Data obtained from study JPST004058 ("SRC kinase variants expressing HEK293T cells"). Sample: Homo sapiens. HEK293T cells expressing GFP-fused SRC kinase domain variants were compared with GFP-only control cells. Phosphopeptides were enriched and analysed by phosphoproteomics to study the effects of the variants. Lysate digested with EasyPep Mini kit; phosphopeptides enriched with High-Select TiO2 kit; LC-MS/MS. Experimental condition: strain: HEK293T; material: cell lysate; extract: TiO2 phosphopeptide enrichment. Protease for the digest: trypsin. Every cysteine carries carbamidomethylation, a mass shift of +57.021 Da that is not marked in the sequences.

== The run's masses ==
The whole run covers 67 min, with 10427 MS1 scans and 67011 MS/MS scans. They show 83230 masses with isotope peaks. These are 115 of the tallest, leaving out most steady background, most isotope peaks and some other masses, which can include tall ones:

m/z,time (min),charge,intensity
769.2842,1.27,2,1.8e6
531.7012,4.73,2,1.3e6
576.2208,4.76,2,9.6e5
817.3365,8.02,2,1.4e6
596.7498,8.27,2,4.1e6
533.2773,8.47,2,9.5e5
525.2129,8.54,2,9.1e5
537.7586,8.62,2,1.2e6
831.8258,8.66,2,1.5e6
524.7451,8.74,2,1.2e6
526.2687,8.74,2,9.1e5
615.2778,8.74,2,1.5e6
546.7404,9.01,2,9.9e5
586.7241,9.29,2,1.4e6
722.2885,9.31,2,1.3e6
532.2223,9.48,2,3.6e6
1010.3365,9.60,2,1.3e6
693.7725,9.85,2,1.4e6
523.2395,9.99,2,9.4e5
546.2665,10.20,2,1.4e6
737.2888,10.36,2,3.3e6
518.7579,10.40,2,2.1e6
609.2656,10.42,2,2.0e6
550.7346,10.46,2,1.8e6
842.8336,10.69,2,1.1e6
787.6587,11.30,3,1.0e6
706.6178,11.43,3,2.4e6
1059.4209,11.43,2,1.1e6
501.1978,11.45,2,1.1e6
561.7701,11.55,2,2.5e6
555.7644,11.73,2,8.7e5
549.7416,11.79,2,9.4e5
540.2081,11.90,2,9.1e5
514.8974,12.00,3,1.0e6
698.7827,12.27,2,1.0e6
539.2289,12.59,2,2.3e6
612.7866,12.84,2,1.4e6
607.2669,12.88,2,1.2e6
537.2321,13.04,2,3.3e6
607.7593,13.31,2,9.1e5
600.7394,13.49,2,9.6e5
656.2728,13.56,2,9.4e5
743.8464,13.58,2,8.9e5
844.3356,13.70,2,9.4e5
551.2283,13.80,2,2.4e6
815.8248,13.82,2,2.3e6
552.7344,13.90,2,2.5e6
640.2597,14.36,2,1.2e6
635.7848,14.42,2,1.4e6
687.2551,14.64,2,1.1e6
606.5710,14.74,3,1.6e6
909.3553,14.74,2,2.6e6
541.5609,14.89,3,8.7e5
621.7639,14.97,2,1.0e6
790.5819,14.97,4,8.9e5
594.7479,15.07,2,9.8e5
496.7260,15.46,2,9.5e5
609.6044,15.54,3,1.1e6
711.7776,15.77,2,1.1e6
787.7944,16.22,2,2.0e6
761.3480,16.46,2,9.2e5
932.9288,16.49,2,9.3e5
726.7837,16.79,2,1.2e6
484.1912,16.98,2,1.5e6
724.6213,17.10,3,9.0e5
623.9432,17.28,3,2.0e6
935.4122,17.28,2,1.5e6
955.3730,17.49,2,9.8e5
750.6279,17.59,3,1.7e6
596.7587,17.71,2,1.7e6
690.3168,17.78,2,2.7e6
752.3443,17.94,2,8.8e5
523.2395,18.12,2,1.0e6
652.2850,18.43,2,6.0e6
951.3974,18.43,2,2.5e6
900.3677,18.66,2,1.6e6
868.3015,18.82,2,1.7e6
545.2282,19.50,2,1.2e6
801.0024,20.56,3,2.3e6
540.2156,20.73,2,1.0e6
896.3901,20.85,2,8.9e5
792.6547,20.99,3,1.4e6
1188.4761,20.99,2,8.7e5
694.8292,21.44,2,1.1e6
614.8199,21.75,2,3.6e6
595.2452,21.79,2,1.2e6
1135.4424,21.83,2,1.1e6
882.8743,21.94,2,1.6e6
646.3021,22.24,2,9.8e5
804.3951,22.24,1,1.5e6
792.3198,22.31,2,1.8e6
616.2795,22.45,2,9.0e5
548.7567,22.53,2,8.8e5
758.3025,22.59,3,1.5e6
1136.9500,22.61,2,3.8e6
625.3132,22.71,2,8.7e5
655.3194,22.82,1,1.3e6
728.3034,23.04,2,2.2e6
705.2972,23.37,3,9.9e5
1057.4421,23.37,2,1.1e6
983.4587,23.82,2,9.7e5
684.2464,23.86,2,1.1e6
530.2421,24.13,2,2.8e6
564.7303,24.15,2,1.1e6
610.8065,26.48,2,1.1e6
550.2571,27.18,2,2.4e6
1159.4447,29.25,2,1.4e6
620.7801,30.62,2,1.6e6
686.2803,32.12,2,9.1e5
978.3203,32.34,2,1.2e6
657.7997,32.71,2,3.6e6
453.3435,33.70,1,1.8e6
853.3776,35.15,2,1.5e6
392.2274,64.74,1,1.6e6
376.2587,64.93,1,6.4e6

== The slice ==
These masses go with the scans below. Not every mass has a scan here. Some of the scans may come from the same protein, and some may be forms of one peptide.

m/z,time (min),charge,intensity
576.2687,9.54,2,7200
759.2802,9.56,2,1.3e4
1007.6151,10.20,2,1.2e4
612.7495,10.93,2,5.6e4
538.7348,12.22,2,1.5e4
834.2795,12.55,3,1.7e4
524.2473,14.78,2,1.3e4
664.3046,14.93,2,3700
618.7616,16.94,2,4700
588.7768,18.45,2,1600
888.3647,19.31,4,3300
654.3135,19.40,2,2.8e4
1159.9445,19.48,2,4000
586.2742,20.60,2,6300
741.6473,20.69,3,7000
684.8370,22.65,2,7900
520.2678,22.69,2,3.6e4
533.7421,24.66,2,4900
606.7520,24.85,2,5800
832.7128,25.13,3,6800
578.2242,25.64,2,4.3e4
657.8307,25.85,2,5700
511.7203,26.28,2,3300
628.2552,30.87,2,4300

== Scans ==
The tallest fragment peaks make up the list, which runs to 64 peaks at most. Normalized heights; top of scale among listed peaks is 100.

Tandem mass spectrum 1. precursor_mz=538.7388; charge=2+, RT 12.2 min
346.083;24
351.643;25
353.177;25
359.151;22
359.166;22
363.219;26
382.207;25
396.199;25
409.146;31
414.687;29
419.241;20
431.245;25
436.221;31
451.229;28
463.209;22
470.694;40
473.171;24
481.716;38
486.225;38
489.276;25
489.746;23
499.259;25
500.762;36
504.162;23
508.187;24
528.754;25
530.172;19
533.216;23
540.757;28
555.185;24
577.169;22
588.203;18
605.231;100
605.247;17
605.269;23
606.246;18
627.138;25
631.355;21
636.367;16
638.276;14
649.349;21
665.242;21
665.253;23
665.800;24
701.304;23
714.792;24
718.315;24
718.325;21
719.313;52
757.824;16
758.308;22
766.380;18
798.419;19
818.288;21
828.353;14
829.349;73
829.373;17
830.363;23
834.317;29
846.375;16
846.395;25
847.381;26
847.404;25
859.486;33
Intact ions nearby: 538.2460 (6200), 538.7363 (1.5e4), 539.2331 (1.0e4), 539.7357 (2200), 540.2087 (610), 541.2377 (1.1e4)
Top candidate: TEQLY(+79.97)SQK, 0.85 / TEQLYS(+79.97)QK, 0.05
Identified fragments for the first candidate:
605.231,y(4)
718.315,y(5)
846.375,y(6)
359.151,b(3)
588.203,y(4)-NH3
701.304,y(5)-NH3
828.353,y(6)-H2O
829.349,y(6)-NH3
414.687,y(6)-H2O++
489.746,prec-H3PO4++

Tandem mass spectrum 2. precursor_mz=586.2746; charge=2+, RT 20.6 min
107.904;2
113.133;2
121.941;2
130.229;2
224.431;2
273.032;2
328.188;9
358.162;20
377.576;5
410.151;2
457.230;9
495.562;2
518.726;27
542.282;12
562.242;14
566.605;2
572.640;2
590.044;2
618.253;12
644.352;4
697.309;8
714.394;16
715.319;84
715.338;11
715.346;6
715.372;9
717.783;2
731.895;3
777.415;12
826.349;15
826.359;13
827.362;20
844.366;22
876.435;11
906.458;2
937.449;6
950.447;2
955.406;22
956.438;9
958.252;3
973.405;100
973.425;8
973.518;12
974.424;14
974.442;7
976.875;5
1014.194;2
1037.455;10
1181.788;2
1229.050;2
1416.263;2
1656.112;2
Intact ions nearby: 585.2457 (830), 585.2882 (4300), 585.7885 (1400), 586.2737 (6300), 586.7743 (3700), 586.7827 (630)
Top candidate: VVEEPY(+79.97)TVR, 0.99
Identified fragments:
715.319,y(5)
358.162,y(5)++
844.366,y(6)
973.405,y(7)
328.188,b(3)
457.230,b(4)
697.309,y(5)-H2O
826.349,y(6)-H2O

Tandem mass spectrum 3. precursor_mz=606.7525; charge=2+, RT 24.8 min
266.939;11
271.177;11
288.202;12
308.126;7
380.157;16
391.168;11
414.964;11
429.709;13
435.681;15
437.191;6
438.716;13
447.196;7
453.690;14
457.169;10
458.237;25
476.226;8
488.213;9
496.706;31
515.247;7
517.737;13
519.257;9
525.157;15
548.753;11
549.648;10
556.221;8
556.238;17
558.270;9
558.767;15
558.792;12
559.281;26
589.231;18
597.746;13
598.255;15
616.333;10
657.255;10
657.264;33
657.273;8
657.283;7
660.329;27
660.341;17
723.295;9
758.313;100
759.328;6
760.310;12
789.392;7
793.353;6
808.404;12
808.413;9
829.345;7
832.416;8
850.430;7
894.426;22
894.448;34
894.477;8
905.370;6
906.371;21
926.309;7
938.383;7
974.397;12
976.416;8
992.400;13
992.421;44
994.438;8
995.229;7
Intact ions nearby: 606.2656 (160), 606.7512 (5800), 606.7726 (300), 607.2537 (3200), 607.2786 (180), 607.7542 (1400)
Top candidate: GYSFTTT(+79.97)AER, 0.98
Identified fragments:
556.221,y(4)
657.264,y(5)
758.313,y(6)
905.370,y(7)
992.400,y(8)
496.706,y(8)++
308.126,b(3)
556.238,b(5)
657.283,b(6)
458.237,y(4)-H3PO4
559.281,y(5)-H3PO4
660.329,y(6)-H3PO4
894.426,y(8)-H3PO4
974.397,y(8)-H2O
597.746,prec-H2O++

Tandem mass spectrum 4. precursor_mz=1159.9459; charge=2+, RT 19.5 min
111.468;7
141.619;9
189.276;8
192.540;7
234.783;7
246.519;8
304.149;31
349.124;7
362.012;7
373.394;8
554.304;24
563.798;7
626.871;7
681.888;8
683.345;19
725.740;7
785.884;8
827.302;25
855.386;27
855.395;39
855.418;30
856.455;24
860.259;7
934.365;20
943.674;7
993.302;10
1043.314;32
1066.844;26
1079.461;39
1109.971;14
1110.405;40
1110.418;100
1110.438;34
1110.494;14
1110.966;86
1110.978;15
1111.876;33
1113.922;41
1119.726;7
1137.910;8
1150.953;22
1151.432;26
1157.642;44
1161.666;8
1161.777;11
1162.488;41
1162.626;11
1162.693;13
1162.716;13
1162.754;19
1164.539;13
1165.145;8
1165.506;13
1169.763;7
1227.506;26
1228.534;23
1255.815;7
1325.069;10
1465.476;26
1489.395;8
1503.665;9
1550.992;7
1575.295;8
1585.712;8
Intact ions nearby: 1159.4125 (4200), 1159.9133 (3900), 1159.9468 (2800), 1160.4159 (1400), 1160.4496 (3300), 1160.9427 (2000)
Top candidate: M(+15.99)REDY(+79.97)DSVEQDGDEPGPQR, 0.65 / M(+15.99)REDYDS(+79.97)VEQDGDEPGPQR, 0.25
Identified fragments for the first candidate:
554.304,y(5)
683.345,y(6)
855.395,y(8)
993.302,b(7)
1110.966,prec-H3PO4++
1151.432,prec-NH3++

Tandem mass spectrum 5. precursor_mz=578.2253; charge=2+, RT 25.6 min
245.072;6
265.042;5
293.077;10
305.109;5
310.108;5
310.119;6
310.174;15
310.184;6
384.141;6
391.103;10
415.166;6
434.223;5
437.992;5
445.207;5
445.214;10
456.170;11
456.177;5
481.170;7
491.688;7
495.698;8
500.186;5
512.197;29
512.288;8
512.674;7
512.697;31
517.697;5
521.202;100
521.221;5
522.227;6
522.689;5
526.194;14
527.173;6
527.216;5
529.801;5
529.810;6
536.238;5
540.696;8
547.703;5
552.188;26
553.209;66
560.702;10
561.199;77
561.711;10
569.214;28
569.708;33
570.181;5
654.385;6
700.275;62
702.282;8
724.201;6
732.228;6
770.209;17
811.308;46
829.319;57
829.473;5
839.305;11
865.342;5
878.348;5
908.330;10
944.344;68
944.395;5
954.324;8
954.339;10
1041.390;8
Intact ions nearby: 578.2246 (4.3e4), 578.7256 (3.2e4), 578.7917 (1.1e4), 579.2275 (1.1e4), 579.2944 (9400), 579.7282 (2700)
Top candidate: NPDEFY(+79.97)YK, 0.95 / NPDEFYY(+79.97)K, 0.05
Identified fragments for the first candidate:
310.174,y(2)
553.209,y(3)
700.275,y(4)
829.319,y(5)
415.166,y(5)++
944.344,y(6)
1041.390,y(7)
521.202,y(7)++
456.170,b(4)
811.308,y(5)-H2O
512.197,y(7)-H2O++
512.697,y(7)-NH3++
310.108,b(3)-NH3
569.214,prec-H2O++
569.708,prec-NH3++
391.103,internal FY(+79.97)
732.228,internal PDEFY(+79.97)

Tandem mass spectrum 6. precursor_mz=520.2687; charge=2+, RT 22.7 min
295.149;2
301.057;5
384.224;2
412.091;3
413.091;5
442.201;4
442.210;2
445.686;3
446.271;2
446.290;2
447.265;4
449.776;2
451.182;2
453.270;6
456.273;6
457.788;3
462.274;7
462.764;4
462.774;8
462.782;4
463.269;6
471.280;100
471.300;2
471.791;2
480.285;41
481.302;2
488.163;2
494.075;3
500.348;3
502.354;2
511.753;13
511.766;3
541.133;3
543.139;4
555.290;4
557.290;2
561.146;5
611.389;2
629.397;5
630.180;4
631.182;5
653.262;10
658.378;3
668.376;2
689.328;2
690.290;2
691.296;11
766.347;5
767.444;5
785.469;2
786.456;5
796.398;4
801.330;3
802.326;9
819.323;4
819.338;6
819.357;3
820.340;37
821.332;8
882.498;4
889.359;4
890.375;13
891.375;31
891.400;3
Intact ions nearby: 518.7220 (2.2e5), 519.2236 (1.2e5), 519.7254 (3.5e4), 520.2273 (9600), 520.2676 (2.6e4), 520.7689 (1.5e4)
Top candidate: RSS(+79.97)ELLVR, 0.90 / RS(+79.97)SELLVR, 0.10
Identified fragments for the first candidate:
500.348,y(4)
629.397,y(5)
796.398,y(6)
442.210,y(7)++
653.262,b(5)
766.347,b(6)
611.389,y(5)-H2O
442.201,b(4)-H3PO4
555.290,b(5)-H3PO4
668.376,b(6)-H3PO4
767.444,b(7)-H3PO4
384.224,b(7)-H3PO4++
471.280,prec-H3PO4++
511.753,prec-NH3++

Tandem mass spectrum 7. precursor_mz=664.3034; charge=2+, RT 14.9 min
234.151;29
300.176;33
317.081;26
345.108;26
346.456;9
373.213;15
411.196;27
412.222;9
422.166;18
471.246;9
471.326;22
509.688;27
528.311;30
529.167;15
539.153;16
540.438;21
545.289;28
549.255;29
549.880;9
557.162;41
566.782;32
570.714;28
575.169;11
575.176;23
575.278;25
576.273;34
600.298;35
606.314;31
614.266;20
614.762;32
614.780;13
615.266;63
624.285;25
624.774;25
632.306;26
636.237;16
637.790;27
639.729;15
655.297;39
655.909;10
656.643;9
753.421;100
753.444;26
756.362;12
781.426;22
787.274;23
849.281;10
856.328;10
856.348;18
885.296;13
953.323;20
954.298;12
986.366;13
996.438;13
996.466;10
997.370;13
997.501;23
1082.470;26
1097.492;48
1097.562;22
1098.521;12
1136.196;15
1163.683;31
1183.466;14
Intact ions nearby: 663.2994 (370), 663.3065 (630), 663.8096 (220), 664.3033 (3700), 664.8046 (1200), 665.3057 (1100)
Top candidate: TETY(+79.97)PQGQPVK, 0.90
Identified fragments:
528.311,y(5)
753.421,y(7)
996.466,y(8)
1097.492,y(9)
549.255,y(9)++
575.176,b(4)
557.162,b(4)-H2O
655.297,prec-H2O++
411.196,internal PQGQ

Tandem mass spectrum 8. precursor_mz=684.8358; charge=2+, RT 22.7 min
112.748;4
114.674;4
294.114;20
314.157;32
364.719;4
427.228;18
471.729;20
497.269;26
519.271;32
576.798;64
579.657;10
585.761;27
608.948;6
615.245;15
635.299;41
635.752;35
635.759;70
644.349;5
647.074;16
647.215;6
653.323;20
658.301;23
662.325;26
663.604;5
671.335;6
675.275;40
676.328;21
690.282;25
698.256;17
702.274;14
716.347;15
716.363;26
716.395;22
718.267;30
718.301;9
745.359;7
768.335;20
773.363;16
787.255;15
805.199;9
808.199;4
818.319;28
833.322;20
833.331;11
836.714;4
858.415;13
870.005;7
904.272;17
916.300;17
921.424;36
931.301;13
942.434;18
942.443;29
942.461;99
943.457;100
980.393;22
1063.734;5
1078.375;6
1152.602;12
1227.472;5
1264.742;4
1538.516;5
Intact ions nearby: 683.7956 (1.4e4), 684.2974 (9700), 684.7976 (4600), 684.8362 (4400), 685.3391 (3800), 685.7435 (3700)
Top candidate: SEPIPESNDGPVK, 0.35 / none of these, 0.65
Identified fragments:
716.363,y(7)
942.461,y(9)
471.729,y(9)++
1152.602,y(11)
576.798,y(11)++
427.228,b(4)
653.323,b(6)
497.269,y(5)-H2O
519.271,y(10)-H2O++
635.299,b(6)-H2O
676.328,prec-NH3++
943.457,y(9) iso1

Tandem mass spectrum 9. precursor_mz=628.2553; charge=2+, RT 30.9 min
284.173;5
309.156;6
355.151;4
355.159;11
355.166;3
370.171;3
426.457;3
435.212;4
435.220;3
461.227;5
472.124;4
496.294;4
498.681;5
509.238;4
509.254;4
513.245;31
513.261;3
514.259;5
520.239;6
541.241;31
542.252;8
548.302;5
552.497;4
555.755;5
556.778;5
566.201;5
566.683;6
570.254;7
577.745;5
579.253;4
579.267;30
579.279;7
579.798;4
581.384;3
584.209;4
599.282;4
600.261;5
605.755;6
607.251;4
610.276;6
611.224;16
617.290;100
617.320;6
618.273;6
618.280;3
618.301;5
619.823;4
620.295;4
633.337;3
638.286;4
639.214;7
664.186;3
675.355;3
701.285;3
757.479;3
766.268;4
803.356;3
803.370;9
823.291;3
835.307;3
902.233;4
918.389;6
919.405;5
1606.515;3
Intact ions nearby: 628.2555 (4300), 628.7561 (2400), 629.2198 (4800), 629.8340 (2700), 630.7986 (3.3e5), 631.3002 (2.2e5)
Top candidate: GS(+79.97)LDWPSEER, 0.99
Identified fragments:
520.239,y(4)
617.290,y(5)
803.370,y(6)
918.389,y(7)
639.214,b(5)
823.291,b(7)
599.282,y(5)-H2O
600.261,y(5)-NH3
355.159,b(4)-H3PO4
541.241,b(5)-H3PO4
638.286,b(6)-H3PO4
611.224,a(5)
579.267,prec-H3PO4++

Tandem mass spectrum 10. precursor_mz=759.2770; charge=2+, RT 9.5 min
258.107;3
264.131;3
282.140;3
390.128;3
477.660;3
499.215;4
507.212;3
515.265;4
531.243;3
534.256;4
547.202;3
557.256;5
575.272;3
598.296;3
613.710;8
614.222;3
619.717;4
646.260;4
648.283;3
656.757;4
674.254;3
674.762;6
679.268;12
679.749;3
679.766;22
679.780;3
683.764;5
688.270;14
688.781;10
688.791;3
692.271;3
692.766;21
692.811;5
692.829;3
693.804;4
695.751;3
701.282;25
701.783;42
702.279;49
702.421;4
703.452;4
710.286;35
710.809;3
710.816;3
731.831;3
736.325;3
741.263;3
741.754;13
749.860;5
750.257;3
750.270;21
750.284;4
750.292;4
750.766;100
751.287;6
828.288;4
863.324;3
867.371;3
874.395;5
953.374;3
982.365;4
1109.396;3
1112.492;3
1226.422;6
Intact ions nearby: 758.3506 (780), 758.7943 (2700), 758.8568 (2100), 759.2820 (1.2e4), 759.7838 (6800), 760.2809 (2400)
Top candidate: QYDEDGHTS(+79.97)EEK, 0.50 / QYDEDGHT(+79.97)SEEK, 0.40
Identified fragments for the first candidate:
982.365,y(8)
1226.422,y(10)
613.710,y(10)++
575.272,y(5)-H3PO4
507.212,y(9)-H3PO4++
547.202,y(9)-H2O++
646.260,y(11)-H3PO4++
390.128,b(3)-NH3
828.288,b(7)-NH3
264.131,a(2)
710.286,prec-H3PO4++
750.270,prec-H2O++
750.766,prec-NH3++

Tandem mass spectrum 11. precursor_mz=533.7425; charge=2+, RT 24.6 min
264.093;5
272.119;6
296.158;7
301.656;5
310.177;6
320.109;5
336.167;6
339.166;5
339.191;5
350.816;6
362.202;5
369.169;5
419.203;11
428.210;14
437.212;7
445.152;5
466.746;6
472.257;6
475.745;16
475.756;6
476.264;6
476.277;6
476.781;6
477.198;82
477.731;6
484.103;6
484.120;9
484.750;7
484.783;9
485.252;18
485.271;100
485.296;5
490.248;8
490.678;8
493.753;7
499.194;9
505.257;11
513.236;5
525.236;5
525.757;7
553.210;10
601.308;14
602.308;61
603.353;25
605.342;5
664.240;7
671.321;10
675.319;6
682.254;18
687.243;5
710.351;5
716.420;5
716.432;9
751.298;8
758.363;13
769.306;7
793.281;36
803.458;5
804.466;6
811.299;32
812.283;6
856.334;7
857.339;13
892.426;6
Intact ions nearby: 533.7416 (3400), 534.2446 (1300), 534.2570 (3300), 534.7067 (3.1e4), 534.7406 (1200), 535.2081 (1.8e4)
Top candidate: LPSS(+79.97)PLGCR, 0.99
Identified fragments:
505.257,y(4)
602.308,y(5)
301.656,y(5)++
769.306,y(6)
856.334,y(7)
477.198,y(8)++
675.319,b(6)
671.321,y(6)-H3PO4
751.298,y(6)-H2O
336.167,y(6)-H3PO4++
758.363,y(7)-H3PO4
428.210,y(8)-H3PO4++
484.750,prec-H3PO4++
525.236,prec-NH3++

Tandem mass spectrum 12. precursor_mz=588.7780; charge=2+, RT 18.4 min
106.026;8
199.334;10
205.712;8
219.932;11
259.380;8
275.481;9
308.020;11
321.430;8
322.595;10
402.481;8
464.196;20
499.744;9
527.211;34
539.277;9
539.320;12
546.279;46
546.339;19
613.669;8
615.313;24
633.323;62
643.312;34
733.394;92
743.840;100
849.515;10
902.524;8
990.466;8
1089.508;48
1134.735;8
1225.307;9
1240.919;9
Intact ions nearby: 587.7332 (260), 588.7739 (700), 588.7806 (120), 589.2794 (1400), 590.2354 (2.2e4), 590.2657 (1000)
Top candidate: no peptide assigned

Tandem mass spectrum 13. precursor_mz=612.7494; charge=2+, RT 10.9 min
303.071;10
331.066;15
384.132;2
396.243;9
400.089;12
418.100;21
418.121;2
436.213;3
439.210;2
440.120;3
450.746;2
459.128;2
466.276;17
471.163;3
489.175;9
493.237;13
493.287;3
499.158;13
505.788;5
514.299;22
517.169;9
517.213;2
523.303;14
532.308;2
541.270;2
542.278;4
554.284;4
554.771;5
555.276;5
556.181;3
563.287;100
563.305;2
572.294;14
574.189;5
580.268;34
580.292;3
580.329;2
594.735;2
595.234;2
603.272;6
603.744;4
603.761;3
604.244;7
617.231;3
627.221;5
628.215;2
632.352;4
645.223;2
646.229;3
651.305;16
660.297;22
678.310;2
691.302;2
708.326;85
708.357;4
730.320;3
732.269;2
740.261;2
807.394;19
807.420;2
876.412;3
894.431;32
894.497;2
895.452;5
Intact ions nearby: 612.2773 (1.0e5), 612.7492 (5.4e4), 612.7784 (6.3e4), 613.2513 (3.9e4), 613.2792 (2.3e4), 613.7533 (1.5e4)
Top candidate: SY(+79.97)SVGASGSSSR, 0.99
Identified fragments:
436.213,y(4)
493.237,y(5)
580.268,y(6)
651.305,y(7)
708.326,y(8)
807.394,y(9)
894.431,y(10)
331.066,b(2)
418.100,b(3)
517.169,b(4)
574.189,b(5)
645.223,b(6)
691.302,y(8)-NH3
876.412,y(10)-H2O
400.089,b(3)-H2O
499.158,b(4)-H2O
556.181,b(5)-H2O
627.221,b(6)-H2O
303.071,a(2)
489.175,a(4)
617.231,a(6)
603.744,prec-H2O++

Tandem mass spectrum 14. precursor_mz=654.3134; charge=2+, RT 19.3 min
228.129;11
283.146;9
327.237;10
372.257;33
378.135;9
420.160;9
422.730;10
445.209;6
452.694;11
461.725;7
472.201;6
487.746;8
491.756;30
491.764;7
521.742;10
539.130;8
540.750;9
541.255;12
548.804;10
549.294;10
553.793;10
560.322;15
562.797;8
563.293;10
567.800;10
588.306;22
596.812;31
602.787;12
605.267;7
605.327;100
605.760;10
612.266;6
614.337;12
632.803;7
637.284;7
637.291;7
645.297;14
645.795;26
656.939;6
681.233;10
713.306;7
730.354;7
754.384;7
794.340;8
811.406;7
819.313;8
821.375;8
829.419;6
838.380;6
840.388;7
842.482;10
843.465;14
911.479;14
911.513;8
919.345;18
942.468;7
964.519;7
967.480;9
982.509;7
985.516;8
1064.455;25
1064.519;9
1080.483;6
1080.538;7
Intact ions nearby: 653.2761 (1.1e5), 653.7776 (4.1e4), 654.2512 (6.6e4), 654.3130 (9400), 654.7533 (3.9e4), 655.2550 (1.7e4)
Top candidate: NLAS(+79.97)PNCVKPK, 0.90
Identified fragments:
372.257,y(3)
1080.483,y(9)
540.750,y(9)++
1064.455,b(9)
614.337,y(5)-NH3
911.479,y(8)-H3PO4
982.509,y(9)-H3PO4
491.764,y(9)-H3PO4++
838.380,b(8)-H3PO4
919.345,b(8)-NH3
605.327,prec-H3PO4++
645.297,prec-H2O++
645.795,prec-NH3++
539.130,internal S(+79.97)PNC

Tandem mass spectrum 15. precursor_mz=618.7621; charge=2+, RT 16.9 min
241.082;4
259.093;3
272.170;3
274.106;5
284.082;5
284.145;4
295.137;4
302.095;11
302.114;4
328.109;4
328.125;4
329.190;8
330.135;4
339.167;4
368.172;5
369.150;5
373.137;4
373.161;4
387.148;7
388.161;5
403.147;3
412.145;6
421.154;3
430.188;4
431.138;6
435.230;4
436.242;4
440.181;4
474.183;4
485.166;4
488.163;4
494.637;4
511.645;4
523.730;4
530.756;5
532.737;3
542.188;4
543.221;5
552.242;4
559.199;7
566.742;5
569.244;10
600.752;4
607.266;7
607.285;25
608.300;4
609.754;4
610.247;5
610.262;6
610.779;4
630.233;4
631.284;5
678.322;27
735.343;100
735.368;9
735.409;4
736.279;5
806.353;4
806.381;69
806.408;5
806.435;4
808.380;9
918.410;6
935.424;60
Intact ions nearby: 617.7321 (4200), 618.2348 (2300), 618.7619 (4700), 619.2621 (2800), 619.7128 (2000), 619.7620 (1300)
Top candidate: DGEEAGAYDGPR, 0.99
Identified fragments:
272.170,y(2)
329.190,y(3)
607.285,y(5)
678.322,y(6)
735.343,y(7)
368.172,y(7)++
806.381,y(8)
935.424,y(9)
532.737,y(10)++
302.095,b(3)
431.138,b(4)
559.199,b(6)
630.233,b(7)
918.410,y(9)-NH3
523.730,y(10)-H2O++
552.242,y(11)-H2O++
274.106,a(3)
403.147,a(4)
609.754,prec-H2O++
610.247,prec-NH3++
241.082,internal EE-H2O
259.093,internal EE
387.148,internal GEEA
610.262,prec-H2O++ iso1

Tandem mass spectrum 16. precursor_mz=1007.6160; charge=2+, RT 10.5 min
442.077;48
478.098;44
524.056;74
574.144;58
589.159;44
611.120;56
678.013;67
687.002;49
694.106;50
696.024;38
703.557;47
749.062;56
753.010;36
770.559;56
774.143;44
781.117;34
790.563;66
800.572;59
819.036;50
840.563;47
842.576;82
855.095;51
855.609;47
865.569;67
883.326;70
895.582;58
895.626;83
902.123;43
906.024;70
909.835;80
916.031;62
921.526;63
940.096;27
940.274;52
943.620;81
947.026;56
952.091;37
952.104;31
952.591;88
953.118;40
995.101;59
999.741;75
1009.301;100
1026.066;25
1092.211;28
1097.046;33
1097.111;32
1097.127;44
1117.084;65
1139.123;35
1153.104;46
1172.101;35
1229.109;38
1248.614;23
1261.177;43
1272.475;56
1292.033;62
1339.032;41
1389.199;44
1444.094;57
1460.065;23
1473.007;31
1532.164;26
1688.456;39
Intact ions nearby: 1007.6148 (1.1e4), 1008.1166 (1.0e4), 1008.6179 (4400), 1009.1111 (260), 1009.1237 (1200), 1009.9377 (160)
Top candidate: not identified

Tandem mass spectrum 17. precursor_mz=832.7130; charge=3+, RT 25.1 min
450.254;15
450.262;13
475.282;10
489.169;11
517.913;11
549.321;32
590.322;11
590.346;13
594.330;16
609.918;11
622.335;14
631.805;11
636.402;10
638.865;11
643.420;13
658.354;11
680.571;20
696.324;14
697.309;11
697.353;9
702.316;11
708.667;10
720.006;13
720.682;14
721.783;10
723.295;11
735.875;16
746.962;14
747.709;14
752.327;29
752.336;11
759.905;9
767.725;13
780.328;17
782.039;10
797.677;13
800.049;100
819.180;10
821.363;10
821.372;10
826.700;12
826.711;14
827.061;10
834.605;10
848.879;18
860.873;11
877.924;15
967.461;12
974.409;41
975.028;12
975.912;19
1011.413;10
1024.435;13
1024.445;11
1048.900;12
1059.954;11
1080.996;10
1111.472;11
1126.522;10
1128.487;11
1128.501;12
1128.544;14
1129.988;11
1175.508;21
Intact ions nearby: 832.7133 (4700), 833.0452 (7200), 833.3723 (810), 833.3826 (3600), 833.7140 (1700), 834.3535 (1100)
Top candidate: LQHAVPADDGTTRS(+79.97)PS(+79.97)IDSIQK, 0.55 / LQHAVPADDGTT(+79.97)RS(+79.97)PSIDSIQK, 0.10 / LQHAVPADDGT(+79.97)TRS(+79.97)PSIDSIQK, 0.05 / LQHAVPADDGTT(+79.97)RSPS(+79.97)IDSIQK, 0.05 / none of these, 0.25
Identified fragments for the first candidate:
475.282,y(4)
590.322,y(5)
967.461,y(8)
974.409,y(17)++
752.327,y(20)+++
450.254,b(4)
549.321,b(5)
1011.413,b(18)++
1111.472,b(20)++
1175.508,b(21)++
1126.522,b(21)-H3PO4++
800.049,prec-H3PO4+++
826.711,prec-H2O+++

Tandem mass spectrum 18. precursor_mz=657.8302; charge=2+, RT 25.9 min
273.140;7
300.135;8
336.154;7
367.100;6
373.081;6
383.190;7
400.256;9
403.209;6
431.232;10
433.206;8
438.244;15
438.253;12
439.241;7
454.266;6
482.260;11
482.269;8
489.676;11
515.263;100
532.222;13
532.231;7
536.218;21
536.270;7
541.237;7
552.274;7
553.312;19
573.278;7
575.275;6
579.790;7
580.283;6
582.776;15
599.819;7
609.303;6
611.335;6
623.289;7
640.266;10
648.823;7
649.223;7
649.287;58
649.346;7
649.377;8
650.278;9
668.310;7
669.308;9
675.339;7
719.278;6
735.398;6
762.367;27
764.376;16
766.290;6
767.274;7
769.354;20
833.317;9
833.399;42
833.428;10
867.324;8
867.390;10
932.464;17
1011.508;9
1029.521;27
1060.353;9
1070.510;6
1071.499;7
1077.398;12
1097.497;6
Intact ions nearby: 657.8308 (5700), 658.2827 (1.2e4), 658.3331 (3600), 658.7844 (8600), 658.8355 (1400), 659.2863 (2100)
Top candidate: VGEPVALSEEER, 0.99
Identified fragments:
433.206,y(3)
649.287,y(5)
762.367,y(6)
833.399,y(7)
932.464,y(8)
1029.521,y(9)
515.263,y(9)++
579.790,y(10)++
383.190,b(4)
482.260,b(5)
1011.508,b(10)
735.398,b(8)-H2O
454.266,a(5)
648.823,prec-H2O++

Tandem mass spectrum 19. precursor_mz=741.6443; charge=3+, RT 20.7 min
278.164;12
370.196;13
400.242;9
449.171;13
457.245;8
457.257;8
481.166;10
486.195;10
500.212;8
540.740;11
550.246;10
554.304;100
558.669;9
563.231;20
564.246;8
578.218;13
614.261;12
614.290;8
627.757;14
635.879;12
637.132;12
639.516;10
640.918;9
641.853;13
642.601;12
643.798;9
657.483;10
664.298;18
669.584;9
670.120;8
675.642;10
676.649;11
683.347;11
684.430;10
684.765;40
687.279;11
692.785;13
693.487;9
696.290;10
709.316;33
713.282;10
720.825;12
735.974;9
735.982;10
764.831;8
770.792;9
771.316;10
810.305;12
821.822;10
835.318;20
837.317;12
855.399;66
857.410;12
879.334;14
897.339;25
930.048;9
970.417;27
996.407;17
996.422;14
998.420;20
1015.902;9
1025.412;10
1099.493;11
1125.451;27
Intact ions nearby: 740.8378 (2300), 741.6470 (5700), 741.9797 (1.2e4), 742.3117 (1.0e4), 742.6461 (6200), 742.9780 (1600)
Top candidate: MREDYDSVEQDGDEPGPQR, 0.99
Identified fragments:
457.257,y(4)
554.304,y(5)
683.347,y(6)
855.399,y(8)
970.417,y(9)
614.261,y(11)++
764.831,y(14)++
810.305,b(6)
897.339,b(7)
449.171,b(7)++
996.407,b(8)
1125.451,b(9)
563.231,b(9)++
684.765,b(11)++
713.282,b(12)++
770.792,b(13)++
835.318,b(14)++
540.740,y(10)-H2O++
879.334,b(7)-H2O
1015.902,b(18)-H2O++
735.974,prec-NH3+++

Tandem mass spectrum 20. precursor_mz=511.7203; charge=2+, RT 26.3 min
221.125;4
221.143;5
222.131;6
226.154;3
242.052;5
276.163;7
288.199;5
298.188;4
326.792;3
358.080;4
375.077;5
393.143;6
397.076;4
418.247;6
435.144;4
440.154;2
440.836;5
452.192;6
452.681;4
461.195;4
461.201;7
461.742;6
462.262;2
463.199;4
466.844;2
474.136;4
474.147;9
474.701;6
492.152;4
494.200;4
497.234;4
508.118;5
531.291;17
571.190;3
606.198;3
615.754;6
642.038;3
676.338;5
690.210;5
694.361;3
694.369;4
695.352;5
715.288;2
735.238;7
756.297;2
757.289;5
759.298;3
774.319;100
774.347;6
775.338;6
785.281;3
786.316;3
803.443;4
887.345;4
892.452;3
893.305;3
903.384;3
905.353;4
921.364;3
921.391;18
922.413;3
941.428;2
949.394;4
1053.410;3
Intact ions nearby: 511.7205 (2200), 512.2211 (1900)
Top candidate: TFY(+79.97)NELR, 0.98
Identified fragments:
288.199,y(2)
531.291,y(4)
774.319,y(5)
921.391,y(6)
461.195,y(6)++
492.152,b(3)
606.198,b(4)
735.238,b(5)
756.297,y(5)-H2O
757.289,y(5)-NH3
903.384,y(6)-H2O
452.192,y(6)-H2O++
452.681,y(6)-NH3++
474.147,b(3)-H2O
221.125,a(2)
358.080,internal Y(+79.97)N

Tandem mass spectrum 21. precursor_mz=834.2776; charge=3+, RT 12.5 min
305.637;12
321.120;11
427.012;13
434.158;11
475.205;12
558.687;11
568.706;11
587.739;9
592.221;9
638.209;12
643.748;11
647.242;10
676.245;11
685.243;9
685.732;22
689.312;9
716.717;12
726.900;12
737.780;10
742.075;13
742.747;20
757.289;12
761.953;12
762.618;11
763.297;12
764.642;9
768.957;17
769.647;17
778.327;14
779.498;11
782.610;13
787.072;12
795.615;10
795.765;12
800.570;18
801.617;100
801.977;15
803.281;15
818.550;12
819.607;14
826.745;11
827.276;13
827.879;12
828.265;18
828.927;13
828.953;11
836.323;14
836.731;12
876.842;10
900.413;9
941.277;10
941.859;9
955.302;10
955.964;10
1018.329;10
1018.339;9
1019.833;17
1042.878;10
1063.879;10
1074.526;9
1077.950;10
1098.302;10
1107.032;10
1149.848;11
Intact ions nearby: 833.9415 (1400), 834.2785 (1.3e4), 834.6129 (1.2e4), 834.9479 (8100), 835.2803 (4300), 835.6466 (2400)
Top candidate: GFEEEHKDSDDDS(+79.97)S(+79.97)DDEQEK, 0.25 / GFEEEHKDS(+79.97)DDDSS(+79.97)DDEQEK, 0.20 / GFEEEHKDS(+79.97)DDDS(+79.97)SDDEQEK, 0.15 / none of these, 0.40
Identified fragments for the first candidate:
763.297,y(6)
955.302,y(15)++
1019.833,y(16)++
592.221,b(5)
587.739,b(10)++
801.617,prec-H3PO4+++
828.265,prec-H2O+++

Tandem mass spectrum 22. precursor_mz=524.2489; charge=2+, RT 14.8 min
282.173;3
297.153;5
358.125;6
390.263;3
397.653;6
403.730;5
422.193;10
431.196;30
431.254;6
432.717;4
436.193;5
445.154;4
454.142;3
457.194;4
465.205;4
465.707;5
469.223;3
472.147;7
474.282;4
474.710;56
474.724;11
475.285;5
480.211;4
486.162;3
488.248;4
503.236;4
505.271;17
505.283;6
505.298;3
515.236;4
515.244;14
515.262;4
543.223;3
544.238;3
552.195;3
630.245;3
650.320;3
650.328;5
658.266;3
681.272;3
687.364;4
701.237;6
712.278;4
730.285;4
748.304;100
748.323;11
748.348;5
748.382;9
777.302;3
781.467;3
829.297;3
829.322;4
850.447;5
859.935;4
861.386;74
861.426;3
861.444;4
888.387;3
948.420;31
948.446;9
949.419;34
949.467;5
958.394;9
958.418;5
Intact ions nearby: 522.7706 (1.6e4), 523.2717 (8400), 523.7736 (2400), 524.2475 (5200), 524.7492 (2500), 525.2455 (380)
Top candidate: VSIY(+79.97)DSKR, 0.99
Identified fragments:
505.271,y(4)
748.304,y(5)
861.386,y(6)
431.196,y(6)++
948.420,y(7)
474.710,y(7)++
543.223,b(4)
488.248,y(4)-NH3
730.285,y(5)-H2O
422.193,y(6)-H2O++
465.707,y(7)-H2O++
515.244,prec-H2O++
472.147,internal IY(+79.97)D
949.419,y(7) iso1

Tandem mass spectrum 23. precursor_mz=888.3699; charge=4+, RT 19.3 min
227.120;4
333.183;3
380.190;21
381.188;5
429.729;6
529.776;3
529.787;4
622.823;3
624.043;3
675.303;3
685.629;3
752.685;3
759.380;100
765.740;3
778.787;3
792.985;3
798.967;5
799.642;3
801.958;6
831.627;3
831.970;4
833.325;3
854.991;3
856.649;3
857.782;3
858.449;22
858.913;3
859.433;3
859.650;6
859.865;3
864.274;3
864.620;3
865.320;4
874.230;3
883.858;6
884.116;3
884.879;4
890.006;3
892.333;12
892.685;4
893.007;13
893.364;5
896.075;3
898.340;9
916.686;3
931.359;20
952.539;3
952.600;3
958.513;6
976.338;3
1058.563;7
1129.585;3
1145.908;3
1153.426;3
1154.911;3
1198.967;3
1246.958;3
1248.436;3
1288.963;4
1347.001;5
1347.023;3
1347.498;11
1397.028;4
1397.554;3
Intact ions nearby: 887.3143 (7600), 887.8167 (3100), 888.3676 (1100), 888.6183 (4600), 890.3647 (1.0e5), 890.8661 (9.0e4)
Top candidate: S(+79.97)SSQRS(+79.97)PSPGPNHTSNSSNAS(+79.97)NATVVPQNSSAR, 0.10 / S(+79.97)SSQRSPS(+79.97)PGPNHTSNSSNAS(+79.97)NATVVPQNSSAR, 0.05 / S(+79.97)SSQRS(+79.97)PSPGPNHTSNSS(+79.97)NASNATVVPQNSSAR, 0.05 / S(+79.97)SSQRSPS(+79.97)PGPNHTSNSS(+79.97)NASNATVVPQNSSAR, 0.05 / none of these, 0.75
Identified fragments for the first candidate:
333.183,y(3)
759.380,y(7)
380.190,y(7)++
858.449,y(8)
429.729,y(8)++
1058.563,y(10)
529.787,y(10)++
1129.585,y(11)
1246.958,b(23)++
831.627,b(23)+++
865.320,b(24)+++
1347.001,b(25)++
898.340,b(25)+++
931.359,b(26)+++
1145.908,b(21)-NH3++
1288.963,b(24)-NH3++
883.858,prec-H2O++++
884.116,prec-NH3++++
1347.498,b(25)++ iso1

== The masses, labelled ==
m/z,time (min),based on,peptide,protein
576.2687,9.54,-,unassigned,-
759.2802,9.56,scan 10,QYDEDGHTS(+79.97)EEK (site uncertain),KLC4
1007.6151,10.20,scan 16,unassigned,-
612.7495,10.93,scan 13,SY(+79.97)SVGASGSSSR,CPSF7
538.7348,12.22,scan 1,TEQLY(+79.97)SQK (site uncertain),CCNT2
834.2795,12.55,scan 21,GFEEEHKDSDDDS(+79.97)S(+79.97)DDEQEK (only a guess),"SF3B2, if the peptide is right"
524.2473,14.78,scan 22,VSIY(+79.97)DSKR,ADAR
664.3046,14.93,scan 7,TETY(+79.97)PQGQPVK,SRBD1
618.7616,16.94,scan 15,DGEEAGAYDGPR,PDIA3
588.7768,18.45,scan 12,unassigned,-
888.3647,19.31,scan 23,S(+79.97)SSQRS(+79.97)PSPGPNHTSNSSNAS(+79.97)NATVVPQNSSAR (only a guess),"WAC, if the peptide is right"
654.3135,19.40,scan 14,NLAS(+79.97)PNCVKPK,PJA1
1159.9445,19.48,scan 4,M(+15.99)REDY(+79.97)DSVEQDGDEPGPQR (site uncertain),RBM8A
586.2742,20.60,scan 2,VVEEPY(+79.97)TVR,CLUH
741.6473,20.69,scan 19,MREDYDSVEQDGDEPGPQR,RBM8A
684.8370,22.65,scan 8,SEPIPESNDGPVK (only a guess),"PDIA3, if the peptide is right"
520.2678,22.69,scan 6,RSS(+79.97)ELLVR (site uncertain),KLC4
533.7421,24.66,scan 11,LPSS(+79.97)PLGCR,HJURP
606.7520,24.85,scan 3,GYSFTTT(+79.97)AER,ACTG1 (or a close relative)
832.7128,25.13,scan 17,LQHAVPADDGTTRS(+79.97)PS(+79.97)IDSIQK (uncertain),"PKP4, if the peptide is right"
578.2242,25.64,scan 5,NPDEFY(+79.97)YK (site uncertain),UTP11
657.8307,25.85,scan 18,VGEPVALSEEER,SF3B2
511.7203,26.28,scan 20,TFY(+79.97)NELR,ACTG1 (or a close relative)
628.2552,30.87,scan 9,GS(+79.97)LDWPSEER,CEP170B

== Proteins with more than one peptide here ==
- Scans 3 and 20: 2 peptides of Actin, cytoplasmic 2 (ACTG1, P63261). These scans cover residues 89-95 and 197-206 of its 375 residues. Each could also come from a close relative.
- Scans 6 and 10: 2 peptides of Kinesin light chain 4 (KLC4, Q9NSK0). These scans cover residues 155-166 and 564-571 of its 619 residues.